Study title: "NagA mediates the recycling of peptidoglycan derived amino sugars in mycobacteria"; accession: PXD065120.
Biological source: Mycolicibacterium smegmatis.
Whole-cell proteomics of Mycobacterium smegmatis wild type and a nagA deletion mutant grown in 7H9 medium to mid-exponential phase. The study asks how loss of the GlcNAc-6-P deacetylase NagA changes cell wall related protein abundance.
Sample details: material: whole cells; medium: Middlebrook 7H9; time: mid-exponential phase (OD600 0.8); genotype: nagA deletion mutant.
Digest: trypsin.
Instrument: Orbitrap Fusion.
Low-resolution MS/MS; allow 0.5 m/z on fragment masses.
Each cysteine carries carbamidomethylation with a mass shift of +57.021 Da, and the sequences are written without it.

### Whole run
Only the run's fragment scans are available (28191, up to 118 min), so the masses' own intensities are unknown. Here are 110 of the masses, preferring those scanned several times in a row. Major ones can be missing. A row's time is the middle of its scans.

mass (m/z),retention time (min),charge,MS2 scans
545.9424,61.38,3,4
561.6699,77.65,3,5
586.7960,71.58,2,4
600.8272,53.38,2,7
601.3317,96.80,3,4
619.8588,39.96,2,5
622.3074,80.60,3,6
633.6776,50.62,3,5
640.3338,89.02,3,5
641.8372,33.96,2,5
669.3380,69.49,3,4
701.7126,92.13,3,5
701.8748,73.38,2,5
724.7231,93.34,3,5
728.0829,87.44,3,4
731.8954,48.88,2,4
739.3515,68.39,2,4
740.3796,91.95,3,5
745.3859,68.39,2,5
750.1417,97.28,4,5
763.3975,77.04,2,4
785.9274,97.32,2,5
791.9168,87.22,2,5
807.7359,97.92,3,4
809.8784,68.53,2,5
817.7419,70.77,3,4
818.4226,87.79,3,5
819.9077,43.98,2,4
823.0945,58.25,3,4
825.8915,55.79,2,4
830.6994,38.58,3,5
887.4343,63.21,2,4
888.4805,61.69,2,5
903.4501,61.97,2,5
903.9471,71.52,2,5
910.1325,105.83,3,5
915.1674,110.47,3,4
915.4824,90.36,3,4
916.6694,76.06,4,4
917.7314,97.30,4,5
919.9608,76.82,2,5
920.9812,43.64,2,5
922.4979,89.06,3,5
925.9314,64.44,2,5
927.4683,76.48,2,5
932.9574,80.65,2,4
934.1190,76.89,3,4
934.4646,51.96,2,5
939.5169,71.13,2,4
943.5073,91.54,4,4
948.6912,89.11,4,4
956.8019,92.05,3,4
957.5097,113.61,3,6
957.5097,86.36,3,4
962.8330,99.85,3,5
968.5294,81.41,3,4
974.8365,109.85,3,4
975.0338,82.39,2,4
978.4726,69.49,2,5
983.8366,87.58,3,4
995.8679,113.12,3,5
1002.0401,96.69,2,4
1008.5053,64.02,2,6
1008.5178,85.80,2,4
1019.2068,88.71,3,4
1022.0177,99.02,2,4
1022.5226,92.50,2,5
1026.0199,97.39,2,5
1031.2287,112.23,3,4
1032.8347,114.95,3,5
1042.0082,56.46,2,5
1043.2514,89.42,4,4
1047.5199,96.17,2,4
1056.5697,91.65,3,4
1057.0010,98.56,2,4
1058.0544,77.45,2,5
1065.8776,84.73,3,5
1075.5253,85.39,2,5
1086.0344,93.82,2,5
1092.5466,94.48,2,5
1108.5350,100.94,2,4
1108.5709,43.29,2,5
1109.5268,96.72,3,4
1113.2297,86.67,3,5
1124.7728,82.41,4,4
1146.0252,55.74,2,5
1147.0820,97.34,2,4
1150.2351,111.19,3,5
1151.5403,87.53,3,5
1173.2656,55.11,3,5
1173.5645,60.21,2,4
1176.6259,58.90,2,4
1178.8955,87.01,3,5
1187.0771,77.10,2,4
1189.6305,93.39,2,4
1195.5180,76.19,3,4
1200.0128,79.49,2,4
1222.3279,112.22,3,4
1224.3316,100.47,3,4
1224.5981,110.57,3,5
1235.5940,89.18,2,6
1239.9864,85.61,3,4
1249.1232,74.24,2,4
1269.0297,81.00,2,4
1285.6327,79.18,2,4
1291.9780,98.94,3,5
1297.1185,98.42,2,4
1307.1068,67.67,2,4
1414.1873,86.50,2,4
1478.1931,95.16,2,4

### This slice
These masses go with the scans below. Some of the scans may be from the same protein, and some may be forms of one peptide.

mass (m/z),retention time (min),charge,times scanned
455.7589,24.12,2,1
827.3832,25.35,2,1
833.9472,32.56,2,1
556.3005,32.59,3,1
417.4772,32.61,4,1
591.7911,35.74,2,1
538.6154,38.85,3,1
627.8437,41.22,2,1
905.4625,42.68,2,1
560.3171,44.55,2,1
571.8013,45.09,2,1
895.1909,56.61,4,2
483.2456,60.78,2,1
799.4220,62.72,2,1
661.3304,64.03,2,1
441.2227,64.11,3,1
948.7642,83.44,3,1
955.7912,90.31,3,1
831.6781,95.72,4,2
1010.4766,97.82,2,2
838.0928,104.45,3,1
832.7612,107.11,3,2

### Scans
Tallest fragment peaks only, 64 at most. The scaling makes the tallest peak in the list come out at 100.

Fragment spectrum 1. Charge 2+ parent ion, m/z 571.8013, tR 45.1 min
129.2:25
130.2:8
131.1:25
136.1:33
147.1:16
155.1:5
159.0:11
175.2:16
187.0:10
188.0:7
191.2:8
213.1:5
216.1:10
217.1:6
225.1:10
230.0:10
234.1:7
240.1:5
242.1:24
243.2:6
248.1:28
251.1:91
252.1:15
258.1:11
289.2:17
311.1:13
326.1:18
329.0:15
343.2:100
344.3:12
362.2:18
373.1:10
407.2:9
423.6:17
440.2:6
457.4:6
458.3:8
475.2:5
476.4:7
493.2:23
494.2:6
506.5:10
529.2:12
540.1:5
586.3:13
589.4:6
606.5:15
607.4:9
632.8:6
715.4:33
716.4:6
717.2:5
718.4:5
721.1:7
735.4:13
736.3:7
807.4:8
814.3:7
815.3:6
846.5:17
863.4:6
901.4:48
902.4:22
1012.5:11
Explained peaks: 159.0 is imm W, 175.2 is y1, 225.1 is b2-NH3, 242.1 is b2, 311.1 is b3-H2O, 326.1 is y3-NH3, 329.0 is b3, 343.2 is y3, 440.2 is y4-H2O, 458.3 is y4, 529.2 is y5, 715.4 is y6, 716.4 is y6 M+1, 814.3 is y7, 901.4 is y8, 902.4 is y8 M+1, 1012.5 is y9-NH3
First choice: IQSVWADPAR - 99%
Source protein: Peptidase M20 (MSMEI_4635, I7GE21)

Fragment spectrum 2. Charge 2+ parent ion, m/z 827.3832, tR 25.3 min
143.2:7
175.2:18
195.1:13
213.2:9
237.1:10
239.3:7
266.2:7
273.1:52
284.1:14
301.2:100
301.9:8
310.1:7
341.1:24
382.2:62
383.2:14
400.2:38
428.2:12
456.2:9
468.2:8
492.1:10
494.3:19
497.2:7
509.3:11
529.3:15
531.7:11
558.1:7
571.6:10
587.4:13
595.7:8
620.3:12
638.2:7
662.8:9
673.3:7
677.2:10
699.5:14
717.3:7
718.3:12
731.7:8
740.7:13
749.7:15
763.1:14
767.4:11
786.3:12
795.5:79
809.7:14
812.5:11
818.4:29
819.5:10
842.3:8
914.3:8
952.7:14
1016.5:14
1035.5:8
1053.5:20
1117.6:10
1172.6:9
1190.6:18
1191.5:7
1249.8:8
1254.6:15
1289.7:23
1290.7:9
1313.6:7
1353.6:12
Explained peaks: 266.2 is y2-H2O, 273.1 is a2, 284.1 is y2, 301.2 is b2, 341.1 is y3, 382.2 is b3-H2O, 383.2 is b3-H2O M+1, 400.2 is b3, 456.2 is y4, 509.3 is a4, 620.3 is b5-H2O, 638.2 is b5, 677.2 is b6-H2O or y12^2+, 699.5 is y6, 795.5 is y7-NH3, 812.5 is y7, 818.4 is precursor-H2O^2+, 842.3 is b7, 1016.5 is y9, 1117.6 is y10, 1254.6 is y11, 1313.6 is b11, 1353.6 is y12
First choice: HYVHTGM[Oxidation]IGWDGHK - 99%
Source protein: L-cysteine:1D-myo-inositol 2-amino-2-deoxy-alpha-D-glucopyranoside ligase (mshC, A0QZY0)

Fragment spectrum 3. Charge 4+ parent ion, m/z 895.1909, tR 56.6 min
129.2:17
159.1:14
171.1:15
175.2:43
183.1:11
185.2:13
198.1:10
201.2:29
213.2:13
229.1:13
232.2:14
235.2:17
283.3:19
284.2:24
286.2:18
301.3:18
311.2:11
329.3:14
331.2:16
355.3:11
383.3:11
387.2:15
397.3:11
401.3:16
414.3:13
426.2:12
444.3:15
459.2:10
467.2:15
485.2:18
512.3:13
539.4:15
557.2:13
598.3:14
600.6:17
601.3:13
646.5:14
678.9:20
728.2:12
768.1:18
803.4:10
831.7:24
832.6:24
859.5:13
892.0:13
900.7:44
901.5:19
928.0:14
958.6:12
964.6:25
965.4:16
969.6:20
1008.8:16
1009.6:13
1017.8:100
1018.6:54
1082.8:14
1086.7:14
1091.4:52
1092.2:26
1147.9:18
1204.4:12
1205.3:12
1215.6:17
Explained peaks: 171.1 is b2, 175.2 is y1, 311.2 is b4-H2O, 329.3 is b4, 331.2 is y2, 414.3 is a5, 467.2 is y8^2+, 539.4 is b6-H2O, 557.2 is b6, 601.3 is y5-NH3, 646.5 is y17^3+, 678.9 is y18^3+, 803.4 is y21^3+, 900.7 is y16^2+, 958.6 is b19^2+, 1017.8 is y18^2+, 1091.4 is y19^2+, 1147.9 is y20^2+ or b22^2+, 1204.4 is y21^2+
First choice: IGTGLDIQGGGSDLIFPHHEYSAAHAESVTGERR - 90%
Source protein: L-cysteine:1D-myo-inositol 2-amino-2-deoxy-alpha-D-glucopyranoside ligase (mshC, A0QZY0)

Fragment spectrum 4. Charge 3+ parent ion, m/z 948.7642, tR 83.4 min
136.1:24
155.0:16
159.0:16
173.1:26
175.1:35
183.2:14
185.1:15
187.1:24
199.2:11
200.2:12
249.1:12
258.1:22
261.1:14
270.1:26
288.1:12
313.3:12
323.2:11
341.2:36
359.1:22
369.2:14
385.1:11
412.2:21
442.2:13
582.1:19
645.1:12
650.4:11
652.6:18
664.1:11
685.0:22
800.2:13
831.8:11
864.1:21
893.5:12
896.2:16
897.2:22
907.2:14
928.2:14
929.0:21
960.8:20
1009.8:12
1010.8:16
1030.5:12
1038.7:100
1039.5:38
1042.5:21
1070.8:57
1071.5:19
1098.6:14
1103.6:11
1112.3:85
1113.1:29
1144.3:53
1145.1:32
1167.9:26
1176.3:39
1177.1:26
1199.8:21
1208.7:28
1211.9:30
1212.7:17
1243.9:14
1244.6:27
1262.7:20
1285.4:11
Explained peaks: 136.1 is imm Y, 159.0 is a2, 175.1 is y1, 187.1 is b2, 258.1 is b3, 341.2 is b4-H2O, 359.1 is b4, 412.2 is b5-H2O, 685.0 is y11^2+, 896.2 is y15^2+, 960.8 is y16^2+, 1042.5 is y17^2+, 1070.8 is y18^2+, 1144.3 is y19^2+, 1243.9 is y21^2+
First choice: ADATAQFGYESGYDRDTM[Oxidation]LTLFAER - 99%
Source protein: L-cysteine:1D-myo-inositol 2-amino-2-deoxy-alpha-D-glucopyranoside ligase (mshC, A0QZY0)

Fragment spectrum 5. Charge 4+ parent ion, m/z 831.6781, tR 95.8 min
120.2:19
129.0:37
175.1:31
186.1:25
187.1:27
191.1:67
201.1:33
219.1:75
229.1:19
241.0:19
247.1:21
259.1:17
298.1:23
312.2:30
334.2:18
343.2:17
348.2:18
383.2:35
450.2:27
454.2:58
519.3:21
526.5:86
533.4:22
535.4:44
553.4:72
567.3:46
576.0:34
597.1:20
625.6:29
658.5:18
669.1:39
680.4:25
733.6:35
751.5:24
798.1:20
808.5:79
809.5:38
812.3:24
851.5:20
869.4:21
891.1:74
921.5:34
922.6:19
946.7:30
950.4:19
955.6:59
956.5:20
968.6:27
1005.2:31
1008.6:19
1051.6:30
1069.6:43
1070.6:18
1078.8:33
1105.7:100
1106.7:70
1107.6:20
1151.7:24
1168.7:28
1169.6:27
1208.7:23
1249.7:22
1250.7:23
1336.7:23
Explained peaks: 175.1 is y1, 191.1 is a2, 201.1 is b2-H2O, 219.1 is b2, 312.2 is y2, 334.2 is b3, 383.2 is y3, 454.2 is y4, 519.3 is b5, 535.4 is b11^2+, 553.4 is y11^2+, 567.3 is y5, 597.1 is y12^2+, 625.6 is y13^2+, 658.5 is b13^2+, 669.1 is y14^2+, 680.4 is y6, 733.6 is y15^2+, 751.5 is y7, 798.1 is y16^2+, 808.5 is y8, 809.5 is y8 M+1, 812.3 is b8, 851.5 is b9-H2O, 869.4 is b9, 891.1 is y18^2+, 921.5 is y9, 922.6 is y9 M+1, 955.6 is y19^2+, 968.6 is b10, 1005.2 is y20^2+, 1008.6 is y10, 1051.6 is b11-H2O, 1069.6 is b11, 1070.6 is b11 M+1, 1078.8 is y21^2+, 1105.7 is y11, 1106.7 is y11 M+1, 1151.7 is b12-NH3, 1168.7 is b12, 1249.7 is y13, 1336.7 is y14
First choice: AFDGKPPVGVTVFVEGEEESGSPSLGALLAAHR - 99%
Source protein: Peptidase M20 (MSMEI_4635, I7GE21)

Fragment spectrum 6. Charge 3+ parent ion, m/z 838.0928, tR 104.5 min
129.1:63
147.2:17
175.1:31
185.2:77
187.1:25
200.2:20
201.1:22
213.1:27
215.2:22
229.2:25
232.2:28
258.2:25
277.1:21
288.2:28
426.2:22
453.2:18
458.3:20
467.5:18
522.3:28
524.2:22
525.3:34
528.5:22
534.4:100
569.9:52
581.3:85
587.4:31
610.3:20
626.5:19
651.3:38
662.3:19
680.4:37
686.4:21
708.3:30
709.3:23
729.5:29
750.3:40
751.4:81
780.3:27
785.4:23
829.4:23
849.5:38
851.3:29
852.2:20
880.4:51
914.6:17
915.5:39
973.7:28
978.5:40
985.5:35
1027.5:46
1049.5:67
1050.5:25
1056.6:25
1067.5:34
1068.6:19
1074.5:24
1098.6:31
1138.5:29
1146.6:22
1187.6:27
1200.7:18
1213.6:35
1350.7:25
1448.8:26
Explained peaks: 129.1 is y1-H2O, 147.2 is y1, 185.2 is a2, 213.1 is b2, 258.2 is y2-H2O, 522.3 is y4, 525.3 is y9^2+, 651.3 is y5, 750.3 is y6, 849.5 is y7, 978.5 is y8, 1049.5 is y9, 1050.5 is y9 M+1, 1146.6 is b11-H2O, 1350.7 is b13
First choice: VLPPHDYVAATDAIAEVVEM[Oxidation]VEK - 90%
Source protein: L-cysteine:1D-myo-inositol 2-amino-2-deoxy-alpha-D-glucopyranoside ligase (mshC, A0QZY0)

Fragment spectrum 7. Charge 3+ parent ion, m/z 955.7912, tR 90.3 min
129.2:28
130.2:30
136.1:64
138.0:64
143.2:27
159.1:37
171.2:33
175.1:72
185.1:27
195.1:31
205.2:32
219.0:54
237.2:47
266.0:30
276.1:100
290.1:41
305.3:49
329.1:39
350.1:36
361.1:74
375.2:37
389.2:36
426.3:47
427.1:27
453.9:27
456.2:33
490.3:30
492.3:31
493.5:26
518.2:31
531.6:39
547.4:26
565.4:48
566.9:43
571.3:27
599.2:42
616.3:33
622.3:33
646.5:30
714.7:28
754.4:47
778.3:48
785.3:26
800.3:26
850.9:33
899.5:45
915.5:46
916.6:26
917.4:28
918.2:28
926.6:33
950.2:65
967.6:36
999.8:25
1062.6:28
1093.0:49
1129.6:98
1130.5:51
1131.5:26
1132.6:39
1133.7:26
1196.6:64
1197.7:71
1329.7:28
Explained peaks: 136.1 is imm Y, 175.1 is y1, 185.1 is y3^2+, 195.1 is b2, 266.0 is b3, 456.2 is y4, 571.3 is b6, 754.4 is y7, 800.3 is b9, 899.5 is b10, 917.4 is y8 or b18^2+, 1062.6 is b11, 1129.6 is y10, 1130.5 is y10 M+1, 1329.7 is y12
First choice: GHAYAAGGDVYFDVLSLPDYGQLSGHR - 99%
Source protein: Cysteine--tRNA ligase (cysS, A0R558)

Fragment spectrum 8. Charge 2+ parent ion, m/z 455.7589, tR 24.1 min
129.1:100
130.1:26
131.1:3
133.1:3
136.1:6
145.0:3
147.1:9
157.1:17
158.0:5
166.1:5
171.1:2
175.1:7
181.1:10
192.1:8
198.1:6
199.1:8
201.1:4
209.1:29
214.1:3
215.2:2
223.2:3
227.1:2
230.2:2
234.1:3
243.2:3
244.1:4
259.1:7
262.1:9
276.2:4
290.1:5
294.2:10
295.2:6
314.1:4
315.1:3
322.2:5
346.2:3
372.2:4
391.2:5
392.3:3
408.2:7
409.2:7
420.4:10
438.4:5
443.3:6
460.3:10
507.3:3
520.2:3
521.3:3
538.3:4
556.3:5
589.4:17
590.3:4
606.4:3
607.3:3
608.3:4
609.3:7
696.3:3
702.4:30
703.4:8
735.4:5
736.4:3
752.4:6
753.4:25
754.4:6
Explained peaks: 157.1 is y1-H2O, 175.1 is y1, 181.1 is a2, 192.1 is b2-NH3, 209.1 is b2, 259.1 is y2-NH3, 276.2 is y2, 294.2 is a3, 322.2 is b3, 372.2 is y3-NH3, 420.4 is y7^2+, 443.3 is y4-NH3, 460.3 is y4, 589.4 is y5, 590.3 is y5 M+1, 702.4 is y6, 703.4 is y6 M+1, 736.4 is b7
First choice: AHLEALTR - 99%
Source protein: Peptidase M20 (MSMEI_4635, I7GE21)

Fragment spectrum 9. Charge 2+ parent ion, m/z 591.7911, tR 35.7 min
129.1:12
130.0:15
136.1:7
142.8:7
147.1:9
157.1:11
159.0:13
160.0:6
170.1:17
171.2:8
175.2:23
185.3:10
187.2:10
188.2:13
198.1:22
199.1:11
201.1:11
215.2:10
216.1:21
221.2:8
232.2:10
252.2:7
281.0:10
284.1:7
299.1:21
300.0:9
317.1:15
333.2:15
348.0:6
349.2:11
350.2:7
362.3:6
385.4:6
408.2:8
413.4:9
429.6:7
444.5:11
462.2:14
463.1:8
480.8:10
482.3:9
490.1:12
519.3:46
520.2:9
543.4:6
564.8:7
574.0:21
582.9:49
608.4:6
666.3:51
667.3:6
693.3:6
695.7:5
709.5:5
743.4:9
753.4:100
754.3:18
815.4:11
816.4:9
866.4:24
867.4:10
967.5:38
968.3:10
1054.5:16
Explained peaks: 157.1 is y1-H2O, 175.2 is y1, 188.2 is a2, 198.1 is b2-H2O, 216.1 is b2, 299.1 is b3-H2O, 317.1 is b3, 333.2 is y3, 462.2 is y4, 519.3 is y5, 520.2 is y5 M+1, 582.9 is precursor-H2O^2+, 666.3 is y6, 667.3 is y6 M+1, 693.3 is a7, 753.4 is y7, 754.3 is y7 M+1, 866.4 is y8, 867.4 is y8 M+1, 967.5 is y9, 1054.5 is y10
First choice: QSTLSFGEGTR - 99%
Source protein: NADH ubiquinone oxidoreductase 20 kDa subunit (MSMEI_2206, I7G634)

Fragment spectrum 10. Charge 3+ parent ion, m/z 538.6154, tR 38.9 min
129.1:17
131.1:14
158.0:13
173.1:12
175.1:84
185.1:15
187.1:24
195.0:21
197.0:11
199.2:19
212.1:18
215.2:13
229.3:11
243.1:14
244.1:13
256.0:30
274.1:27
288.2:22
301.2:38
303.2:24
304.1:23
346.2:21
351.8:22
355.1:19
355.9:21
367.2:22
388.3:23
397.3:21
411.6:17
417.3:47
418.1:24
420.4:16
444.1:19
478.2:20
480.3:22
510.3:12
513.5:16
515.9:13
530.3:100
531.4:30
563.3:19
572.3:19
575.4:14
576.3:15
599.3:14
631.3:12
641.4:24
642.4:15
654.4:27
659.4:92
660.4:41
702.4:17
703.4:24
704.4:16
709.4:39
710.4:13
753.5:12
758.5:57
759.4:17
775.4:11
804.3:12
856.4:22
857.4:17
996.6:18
Explained peaks: 173.1 is b2, 175.1 is y1, 212.1 is b3-H2O, 346.2 is b7-H2O^2+, 367.2 is b4, 417.3 is y3, 478.2 is b9^2+, 480.3 is b5, 530.3 is y4, 531.4 is y4 M+1, 563.3 is b6-H2O, 599.3 is b11^2+, 659.4 is y5, 660.4 is y5 M+1, 709.4 is b7, 710.4 is b7 M+1, 758.5 is y6, 759.4 is y6 M+1, 856.4 is b8
First choice: ATGHITQM[Oxidation]VELIER - 99%
Source protein: Cysteine--tRNA ligase (cysS, A0R558)

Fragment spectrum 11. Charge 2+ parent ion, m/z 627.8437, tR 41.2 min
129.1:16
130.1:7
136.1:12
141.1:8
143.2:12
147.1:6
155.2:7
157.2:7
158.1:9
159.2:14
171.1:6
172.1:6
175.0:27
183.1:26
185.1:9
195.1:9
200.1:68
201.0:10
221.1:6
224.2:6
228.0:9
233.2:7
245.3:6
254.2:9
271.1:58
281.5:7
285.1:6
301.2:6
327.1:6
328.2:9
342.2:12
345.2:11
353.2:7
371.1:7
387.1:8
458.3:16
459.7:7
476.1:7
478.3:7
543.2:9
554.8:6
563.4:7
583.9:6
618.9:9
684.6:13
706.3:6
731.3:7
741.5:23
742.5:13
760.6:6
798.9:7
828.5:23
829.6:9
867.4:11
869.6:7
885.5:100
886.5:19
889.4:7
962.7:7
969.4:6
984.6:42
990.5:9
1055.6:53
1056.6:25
Explained peaks: 157.2 is y1-H2O, 158.1 is y1-NH3, 172.1 is a2, 175.0 is y1, 183.1 is b2-NH3, 200.1 is b2, 254.2 is b3-NH3, 271.1 is b3, 328.2 is y3-NH3, 342.2 is a4, 345.2 is y3, 353.2 is b4-NH3, 371.1 is y7^2+, 458.3 is y4, 618.9 is precursor-H2O^2+, 741.5 is y7, 742.5 is y7 M+1, 828.5 is y8, 829.6 is y8 M+1, 867.4 is y9-H2O, 885.5 is y9, 886.5 is y9 M+1, 984.6 is y10, 1055.6 is y11, 1056.6 is y11 M+1
First choice: AQAVGSGPELGLR - 99%
Source protein: Cysteine--tRNA ligase (cysS, A0R558)

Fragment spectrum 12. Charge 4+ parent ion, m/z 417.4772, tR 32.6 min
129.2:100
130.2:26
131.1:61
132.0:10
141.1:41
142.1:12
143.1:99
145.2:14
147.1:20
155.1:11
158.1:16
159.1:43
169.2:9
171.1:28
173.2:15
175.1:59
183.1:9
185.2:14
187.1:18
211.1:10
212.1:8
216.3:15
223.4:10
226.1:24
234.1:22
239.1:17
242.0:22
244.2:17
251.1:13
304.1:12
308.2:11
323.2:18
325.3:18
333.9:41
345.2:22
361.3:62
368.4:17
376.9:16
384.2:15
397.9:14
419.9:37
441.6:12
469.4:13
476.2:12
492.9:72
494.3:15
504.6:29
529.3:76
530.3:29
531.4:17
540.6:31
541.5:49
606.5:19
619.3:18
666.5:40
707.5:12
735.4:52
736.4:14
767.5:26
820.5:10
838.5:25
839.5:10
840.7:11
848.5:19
Explained peaks: 131.1 is a2, 141.1 is b2-H2O, 158.1 is y1-NH3, 159.1 is b2, 173.2 is y3^2+ or b4^2+, 175.1 is y1, 333.9 is y6^2+, 345.2 is y3, 419.9 is y8^2+, 529.3 is y5, 530.3 is y5 M+1, 540.6 is y11^2+, 666.5 is y6, 767.5 is y7, 838.5 is y8, 839.5 is y8 M+1
First choice: GTADDKAGIATHLAAVR - 99%
Source protein: Peptidase M20 (MSMEI_4635, I7GE21)

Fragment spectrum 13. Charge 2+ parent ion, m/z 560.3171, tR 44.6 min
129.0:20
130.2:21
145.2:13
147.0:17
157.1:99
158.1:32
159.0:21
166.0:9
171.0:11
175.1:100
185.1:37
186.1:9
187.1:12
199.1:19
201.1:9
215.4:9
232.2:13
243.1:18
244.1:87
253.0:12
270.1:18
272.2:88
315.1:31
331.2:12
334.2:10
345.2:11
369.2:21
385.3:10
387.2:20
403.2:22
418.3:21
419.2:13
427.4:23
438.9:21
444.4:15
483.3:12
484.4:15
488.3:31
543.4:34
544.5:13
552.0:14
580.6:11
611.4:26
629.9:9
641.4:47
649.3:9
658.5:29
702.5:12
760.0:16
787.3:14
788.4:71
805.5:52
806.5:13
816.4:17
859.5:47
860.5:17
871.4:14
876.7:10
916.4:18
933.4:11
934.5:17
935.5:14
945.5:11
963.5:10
Explained peaks: 145.2 is b2, 157.1 is y1-H2O, 175.1 is y1, 244.1 is b3, 315.1 is b4, 331.2 is y2, 403.2 is y6^2+, 438.9 is y7^2+, 444.4 is y3, 488.3 is y8^2+, 543.4 is y4, 544.5 is y4 M+1, 658.5 is y5, 788.4 is y6-NH3, 805.5 is y6, 806.5 is y6 M+1, 859.5 is y7-NH3, 860.5 is y7-NH3 M+1, 876.7 is y7, 945.5 is b9
First choice: SGVAFDVLRR - 99%
Source protein: Cysteine--tRNA ligase (cysS, A0R558)

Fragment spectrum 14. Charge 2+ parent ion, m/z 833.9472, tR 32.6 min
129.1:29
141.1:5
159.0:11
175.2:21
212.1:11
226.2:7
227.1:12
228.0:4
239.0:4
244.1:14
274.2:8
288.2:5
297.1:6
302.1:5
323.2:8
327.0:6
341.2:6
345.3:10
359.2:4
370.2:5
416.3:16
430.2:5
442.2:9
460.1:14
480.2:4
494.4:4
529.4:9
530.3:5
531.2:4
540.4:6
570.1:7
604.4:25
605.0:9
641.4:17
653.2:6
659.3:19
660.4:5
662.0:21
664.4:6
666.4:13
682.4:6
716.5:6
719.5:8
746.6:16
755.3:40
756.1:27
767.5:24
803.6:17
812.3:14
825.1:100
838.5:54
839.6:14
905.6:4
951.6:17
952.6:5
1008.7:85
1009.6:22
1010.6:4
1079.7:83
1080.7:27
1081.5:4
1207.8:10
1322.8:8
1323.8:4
Same neutral mass as scan 12, in a different charge state and at about the same time. Recurring here: that scan's b2, y1, y5, y6, y7, y8 and y11^2+.
Explained peaks: 141.1 is b2-H2O, 159.0 is b2, 175.2 is y1, 212.1 is b3-H2O, 274.2 is y2, 327.0 is b4-H2O, 345.3 is y3 or b4, 416.3 is y4, 442.2 is b5-H2O, 460.1 is b5, 529.4 is y5, 540.4 is y11^2+, 604.4 is y12^2+, 641.4 is b7-H2O, 659.3 is b7, 660.4 is b7 M+1, 662.0 is y13^2+ or b14^2+, 666.4 is y6, 716.5 is b8, 719.5 is y14^2+, 755.3 is y15^2+, 767.5 is y7, 812.3 is b9-NH3, 825.1 is precursor-H2O^2+, 838.5 is y8, 839.6 is y8 M+1, 951.6 is y9, 952.6 is y9 M+1, 1008.7 is y10, 1009.6 is y10 M+1, 1079.7 is y11, 1080.7 is y11 M+1, 1207.8 is y12, 1322.8 is y13, 1323.8 is y13 M+1
First choice: GTADDKAGIATHLAAVR - 99%
Source protein: Peptidase M20 (MSMEI_4635, I7GE21)

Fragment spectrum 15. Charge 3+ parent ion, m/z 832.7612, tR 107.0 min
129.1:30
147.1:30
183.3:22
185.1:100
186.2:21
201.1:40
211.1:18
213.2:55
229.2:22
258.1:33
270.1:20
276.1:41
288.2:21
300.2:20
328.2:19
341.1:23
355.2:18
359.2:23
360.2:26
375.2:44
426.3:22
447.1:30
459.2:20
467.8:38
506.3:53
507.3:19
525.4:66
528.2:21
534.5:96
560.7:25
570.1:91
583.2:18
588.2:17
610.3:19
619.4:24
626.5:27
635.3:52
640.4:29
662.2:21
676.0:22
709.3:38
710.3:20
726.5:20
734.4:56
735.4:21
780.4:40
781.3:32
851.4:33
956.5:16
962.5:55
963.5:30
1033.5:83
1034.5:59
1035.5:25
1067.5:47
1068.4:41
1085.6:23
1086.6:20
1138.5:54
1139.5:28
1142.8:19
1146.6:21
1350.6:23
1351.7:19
Against scan 6, the neutral mass is about 15.99 Da lighter. The peaks in common include that scan's b2, b13 and y1. Shifted by that mass: that scan's y4 to 506.3, y5 to 635.3, y6 to 734.4, y8 to 962.5, y9 to 1033.5.
Explained peaks: 129.1 is y1-H2O, 147.1 is y1, 185.1 is a2, 213.2 is b2, 276.1 is y2, 375.2 is y3, 506.3 is y4, 507.3 is y4 M+1, 583.2 is b11^2+, 635.3 is y5, 640.4 is b12^2+, 676.0 is b13^2+, 734.4 is y6, 735.4 is y6 M+1, 962.5 is y8, 963.5 is y8 M+1, 1033.5 is y9, 1034.5 is y9 M+1, 1142.8 is y21^2+, 1146.6 is y10, 1350.6 is b13, 1351.7 is b13 M+1
First choice: VLPPHDYVAATDAIAEVVEMVEK - 99%
Source protein: L-cysteine:1D-myo-inositol 2-amino-2-deoxy-alpha-D-glucopyranoside ligase (mshC, A0QZY0)

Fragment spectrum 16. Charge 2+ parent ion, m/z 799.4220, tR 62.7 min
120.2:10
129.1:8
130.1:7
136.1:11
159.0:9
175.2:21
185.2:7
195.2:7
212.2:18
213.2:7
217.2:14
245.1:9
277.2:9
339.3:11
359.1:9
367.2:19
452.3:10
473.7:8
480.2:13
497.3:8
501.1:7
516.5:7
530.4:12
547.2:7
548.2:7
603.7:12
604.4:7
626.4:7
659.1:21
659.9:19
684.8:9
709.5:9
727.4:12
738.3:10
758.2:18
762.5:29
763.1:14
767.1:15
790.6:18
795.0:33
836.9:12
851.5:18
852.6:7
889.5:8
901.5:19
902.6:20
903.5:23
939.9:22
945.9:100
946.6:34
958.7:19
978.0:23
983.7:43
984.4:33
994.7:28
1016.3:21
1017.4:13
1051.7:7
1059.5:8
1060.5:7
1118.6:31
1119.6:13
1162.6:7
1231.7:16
Against scan 10, this peptide measures about 15.99 Da lighter. The peaks in common include scan 10's b4, b5, b7, y1, y4 and y6.
Explained peaks: 175.2 is y1, 212.2 is b3-H2O, 339.3 is a4, 367.2 is b4, 452.3 is a5, 480.2 is b5, 530.4 is y4, 709.5 is b7, 758.2 is y6, 790.6 is precursor-H2O^2+, 889.5 is y7, 1051.7 is b10-NH3, 1118.6 is y9, 1119.6 is y9 M+1, 1231.7 is y10
First choice: ATGHITQMVELIER - 99%
Source protein: Cysteine--tRNA ligase (cysS, A0R558)

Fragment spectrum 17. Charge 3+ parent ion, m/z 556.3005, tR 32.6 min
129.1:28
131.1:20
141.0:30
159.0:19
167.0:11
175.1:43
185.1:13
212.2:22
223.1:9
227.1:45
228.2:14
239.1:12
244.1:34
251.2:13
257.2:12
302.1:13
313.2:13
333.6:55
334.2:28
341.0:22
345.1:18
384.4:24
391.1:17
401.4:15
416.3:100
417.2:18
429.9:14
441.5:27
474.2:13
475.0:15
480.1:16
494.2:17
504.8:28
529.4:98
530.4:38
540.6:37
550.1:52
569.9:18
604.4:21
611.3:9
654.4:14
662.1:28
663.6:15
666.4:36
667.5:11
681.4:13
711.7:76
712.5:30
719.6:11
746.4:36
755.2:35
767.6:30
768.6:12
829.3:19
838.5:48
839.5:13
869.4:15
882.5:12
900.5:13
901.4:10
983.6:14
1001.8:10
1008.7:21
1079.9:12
The same neutral mass as scan 12, at another charge and at about the same time. Recurring here: that scan's b2, y1, y5, y6, y6^2+, y7, y8 and y11^2+.
Explained peaks: 131.1 is a2, 159.0 is b2, 175.1 is y1, 212.2 is b3-H2O, 257.2 is y2-NH3, 333.6 is y6^2+, 345.1 is b4, 384.4 is y7^2+, 416.3 is y4, 417.2 is y4 M+1, 504.8 is y10^2+, 529.4 is y5, 530.4 is y5 M+1, 540.6 is y11^2+, 569.9 is b12^2+, 604.4 is y12^2+, 662.1 is y13^2+ or b14^2+, 666.4 is y6, 667.5 is y6 M+1, 719.6 is y14^2+, 755.2 is y15^2+, 767.6 is y7, 768.6 is y7 M+1, 829.3 is b9, 838.5 is y8, 839.5 is y8 M+1, 882.5 is b10-H2O, 900.5 is b10, 901.4 is b10 M+1, 1008.7 is y10
First choice: GTADDKAGIATHLAAVR - 99%
Source protein: Peptidase M20 (MSMEI_4635, I7GE21)

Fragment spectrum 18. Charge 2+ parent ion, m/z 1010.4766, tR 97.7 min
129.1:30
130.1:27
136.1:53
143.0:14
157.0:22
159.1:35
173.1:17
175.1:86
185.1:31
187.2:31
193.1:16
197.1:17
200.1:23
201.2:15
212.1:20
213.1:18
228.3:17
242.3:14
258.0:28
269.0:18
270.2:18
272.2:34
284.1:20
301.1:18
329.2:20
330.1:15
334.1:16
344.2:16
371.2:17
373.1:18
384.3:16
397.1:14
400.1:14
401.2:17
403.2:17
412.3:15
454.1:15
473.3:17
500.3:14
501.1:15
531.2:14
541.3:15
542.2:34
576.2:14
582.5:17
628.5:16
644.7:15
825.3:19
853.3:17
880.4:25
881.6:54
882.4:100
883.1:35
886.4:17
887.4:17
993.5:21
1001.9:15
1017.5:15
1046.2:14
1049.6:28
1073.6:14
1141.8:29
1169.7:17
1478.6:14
Explained peaks: 143.0 is b2, 159.1 is imm W, 175.1 is y1, 258.0 is b3, 301.1 is a4, 329.2 is b4, 542.2 is b6, 825.3 is b8, 880.4 is y7, 882.4 is y14^2+, 993.5 is b9-H2O, 1478.6 is y11
First choice: AADAGRPWWEWAATFER - 90%
Source protein: Cysteine--tRNA ligase (cysS, A0R558)

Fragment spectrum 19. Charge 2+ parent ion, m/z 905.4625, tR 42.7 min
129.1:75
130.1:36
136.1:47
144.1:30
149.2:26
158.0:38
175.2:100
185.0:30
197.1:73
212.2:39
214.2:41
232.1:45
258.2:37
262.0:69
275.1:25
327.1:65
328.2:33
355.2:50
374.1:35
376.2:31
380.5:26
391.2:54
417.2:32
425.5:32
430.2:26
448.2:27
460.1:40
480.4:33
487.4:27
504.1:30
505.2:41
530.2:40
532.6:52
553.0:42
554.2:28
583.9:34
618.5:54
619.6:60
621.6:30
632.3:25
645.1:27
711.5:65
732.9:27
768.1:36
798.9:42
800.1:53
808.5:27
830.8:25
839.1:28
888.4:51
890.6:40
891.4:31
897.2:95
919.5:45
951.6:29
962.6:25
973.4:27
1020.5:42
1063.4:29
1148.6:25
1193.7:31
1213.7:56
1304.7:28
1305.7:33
Explained peaks: 175.2 is y1, 197.1 is b2-NH3, 214.2 is b2, 798.9 is y14^2+, 919.5 is b8, 1020.5 is y9, 1148.6 is b10-H2O
First choice: GRPGWHVECSAIALTR - 99%
Source protein: L-cysteine:1D-myo-inositol 2-amino-2-deoxy-alpha-D-glucopyranoside ligase (mshC, A0QZY0)

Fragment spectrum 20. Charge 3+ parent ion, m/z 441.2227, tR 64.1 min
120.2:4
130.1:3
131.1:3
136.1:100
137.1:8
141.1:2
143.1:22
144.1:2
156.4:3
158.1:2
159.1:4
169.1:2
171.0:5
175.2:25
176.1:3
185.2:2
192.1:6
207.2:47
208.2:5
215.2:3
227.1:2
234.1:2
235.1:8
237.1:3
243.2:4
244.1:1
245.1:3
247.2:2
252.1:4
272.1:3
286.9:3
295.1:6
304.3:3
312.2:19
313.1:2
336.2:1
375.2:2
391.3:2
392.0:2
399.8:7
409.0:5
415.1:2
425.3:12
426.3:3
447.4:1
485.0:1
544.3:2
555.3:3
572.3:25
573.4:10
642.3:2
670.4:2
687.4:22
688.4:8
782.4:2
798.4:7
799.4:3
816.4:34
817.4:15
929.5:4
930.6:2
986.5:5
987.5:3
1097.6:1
Explained peaks: 120.2 is imm F, 136.1 is imm Y, 158.1 is y1-NH3, 175.2 is y1, 207.2 is a2, 235.1 is b2, 286.9 is y4^2+, 295.1 is y2-NH3, 312.2 is y2, 336.2 is b3, 399.8 is y6-H2O^2+, 409.0 is y6^2+, 425.3 is y3, 426.3 is y3 M+1, 555.3 is y4-NH3, 572.3 is y4, 573.4 is y4 M+1, 670.4 is y5-NH3, 687.4 is y5, 688.4 is y5 M+1, 798.4 is y6-H2O, 816.4 is y6, 817.4 is y6 M+1, 929.5 is y7, 930.6 is y7 M+1, 986.5 is y8, 987.5 is y8 M+1
First choice: AYTGIEDFLHR - 99%
Source protein: Cysteine--tRNA ligase (cysS, A0R558)

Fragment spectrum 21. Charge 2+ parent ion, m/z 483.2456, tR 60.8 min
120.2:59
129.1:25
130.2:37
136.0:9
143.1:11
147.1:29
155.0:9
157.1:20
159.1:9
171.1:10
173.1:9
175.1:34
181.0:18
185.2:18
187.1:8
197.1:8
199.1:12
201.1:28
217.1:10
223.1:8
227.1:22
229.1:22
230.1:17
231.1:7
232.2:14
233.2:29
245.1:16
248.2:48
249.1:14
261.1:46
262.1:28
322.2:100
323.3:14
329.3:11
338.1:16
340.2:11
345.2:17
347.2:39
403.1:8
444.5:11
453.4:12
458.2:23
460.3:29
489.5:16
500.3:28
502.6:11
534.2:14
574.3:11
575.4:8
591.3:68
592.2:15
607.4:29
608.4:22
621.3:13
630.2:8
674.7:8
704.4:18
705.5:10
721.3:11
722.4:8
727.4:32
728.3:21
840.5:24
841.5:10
Explained peaks: 120.2 is imm F, 157.1 is y1-H2O, 175.1 is y1, 322.2 is y2, 534.2 is y4, 591.3 is y5, 592.2 is y5 M+1, 704.4 is y6, 705.5 is y6 M+1
First choice: GGFLGPDFR - 99%
Source protein: NADH ubiquinone oxidoreductase 20 kDa subunit (MSMEI_2206, I7G634)

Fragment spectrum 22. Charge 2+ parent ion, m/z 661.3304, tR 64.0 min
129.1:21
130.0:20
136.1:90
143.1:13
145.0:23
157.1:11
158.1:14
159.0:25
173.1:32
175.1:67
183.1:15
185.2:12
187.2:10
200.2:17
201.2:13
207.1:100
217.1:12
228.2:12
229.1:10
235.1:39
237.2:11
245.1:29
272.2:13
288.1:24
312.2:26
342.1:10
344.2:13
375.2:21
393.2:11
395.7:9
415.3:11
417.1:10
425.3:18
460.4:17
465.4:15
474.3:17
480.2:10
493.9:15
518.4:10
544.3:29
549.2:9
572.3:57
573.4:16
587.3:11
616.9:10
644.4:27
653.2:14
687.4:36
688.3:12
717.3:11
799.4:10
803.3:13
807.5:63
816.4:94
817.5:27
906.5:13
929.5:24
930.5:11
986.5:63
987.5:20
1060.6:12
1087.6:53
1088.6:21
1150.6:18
Same neutral mass as scan 20, in a different charge state and at about the same time. Shared peaks include that scan's y1, y2, y3, y4, y5, y6, y7 and y8.
Explained peaks: 136.1 is imm Y, 157.1 is y1-H2O, 158.1 is y1-NH3, 175.1 is y1, 207.1 is a2, 217.1 is b2-H2O, 235.1 is b2, 312.2 is y2, 344.2 is y5^2+, 375.2 is b4-H2O, 393.2 is b4, 425.3 is y3, 465.4 is y7^2+, 493.9 is y8^2+, 544.3 is y9^2+, 572.3 is y4, 573.4 is y4 M+1, 687.4 is y5, 688.3 is y5 M+1, 799.4 is y6-NH3, 816.4 is y6, 817.5 is y6 M+1, 929.5 is y7, 930.5 is y7 M+1, 986.5 is y8, 987.5 is y8 M+1, 1087.6 is y9, 1088.6 is y9 M+1
First choice: AYTGIEDFLHR - 99%
Source protein: Cysteine--tRNA ligase (cysS, A0R558)

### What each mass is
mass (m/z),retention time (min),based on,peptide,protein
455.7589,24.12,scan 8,AHLEALTR,Peptidase M20 (I7GE21)
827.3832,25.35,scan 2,HYVHTGM[Oxidation]IGWDGHK,mshC
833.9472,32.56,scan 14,GTADDKAGIATHLAAVR,Peptidase M20 (I7GE21)
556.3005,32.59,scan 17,GTADDKAGIATHLAAVR,Peptidase M20 (I7GE21)
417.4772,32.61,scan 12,GTADDKAGIATHLAAVR,Peptidase M20 (I7GE21)
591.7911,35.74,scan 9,QSTLSFGEGTR,NADH ubiquinone oxidoreductase 20 kDa subunit (I7G634)
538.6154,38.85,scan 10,ATGHITQM[Oxidation]VELIER,cysS
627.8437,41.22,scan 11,AQAVGSGPELGLR,cysS
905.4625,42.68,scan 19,GRPGWHVECSAIALTR,mshC
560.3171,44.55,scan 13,SGVAFDVLRR,cysS
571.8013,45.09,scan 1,IQSVWADPAR,Peptidase M20 (I7GE21)
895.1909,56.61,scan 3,IGTGLDIQGGGSDLIFPHHEYSAAHAESVTGERR,mshC
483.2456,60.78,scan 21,GGFLGPDFR,NADH ubiquinone oxidoreductase 20 kDa subunit (I7G634)
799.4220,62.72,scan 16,ATGHITQMVELIER,cysS
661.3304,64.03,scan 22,AYTGIEDFLHR,cysS
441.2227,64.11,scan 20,AYTGIEDFLHR,cysS
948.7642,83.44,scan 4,ADATAQFGYESGYDRDTM[Oxidation]LTLFAER,mshC
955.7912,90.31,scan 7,GHAYAAGGDVYFDVLSLPDYGQLSGHR,cysS
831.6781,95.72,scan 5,AFDGKPPVGVTVFVEGEEESGSPSLGALLAAHR,Peptidase M20 (I7GE21)
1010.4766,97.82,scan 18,AADAGRPWWEWAATFER,cysS
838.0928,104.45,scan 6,VLPPHDYVAATDAIAEVVEM[Oxidation]VEK,mshC
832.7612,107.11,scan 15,VLPPHDYVAATDAIAEVVEMVEK,mshC

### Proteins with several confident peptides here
- Scans 1, 5, 8, 12, 14 and 17: 4 peptides of Peptidase M20 (MSMEI_4635, I7GE21). These scans cover residues 25-34, 116-165 and 324-331 of its 442 residues.
- Scans 2, 3, 4, 6, 15 and 19: 5 peptides of L-cysteine:1D-myo-inositol 2-amino-2-deoxy-alpha-D-glucopyranoside ligase (mshC, A0QZY0). These scans cover residues 120-142, 164-188, 223-272 and 276-289 of its 412 residues.
- Scans 7, 10, 11, 13, 16, 18, 20 and 22: 6 peptides of Cysteine--tRNA ligase (cysS, A0R558). These scans cover residues 5-17, 57-66, 92-108, 128-141, 146-172 and 325-335 of its 477 residues.
- Scans 9 and 21: 2 peptides of NADH ubiquinone oxidoreductase 20 kDa subunit (MSMEI_2206, I7G634). These scans cover residues 140-148 and 213-223 of its 323 residues.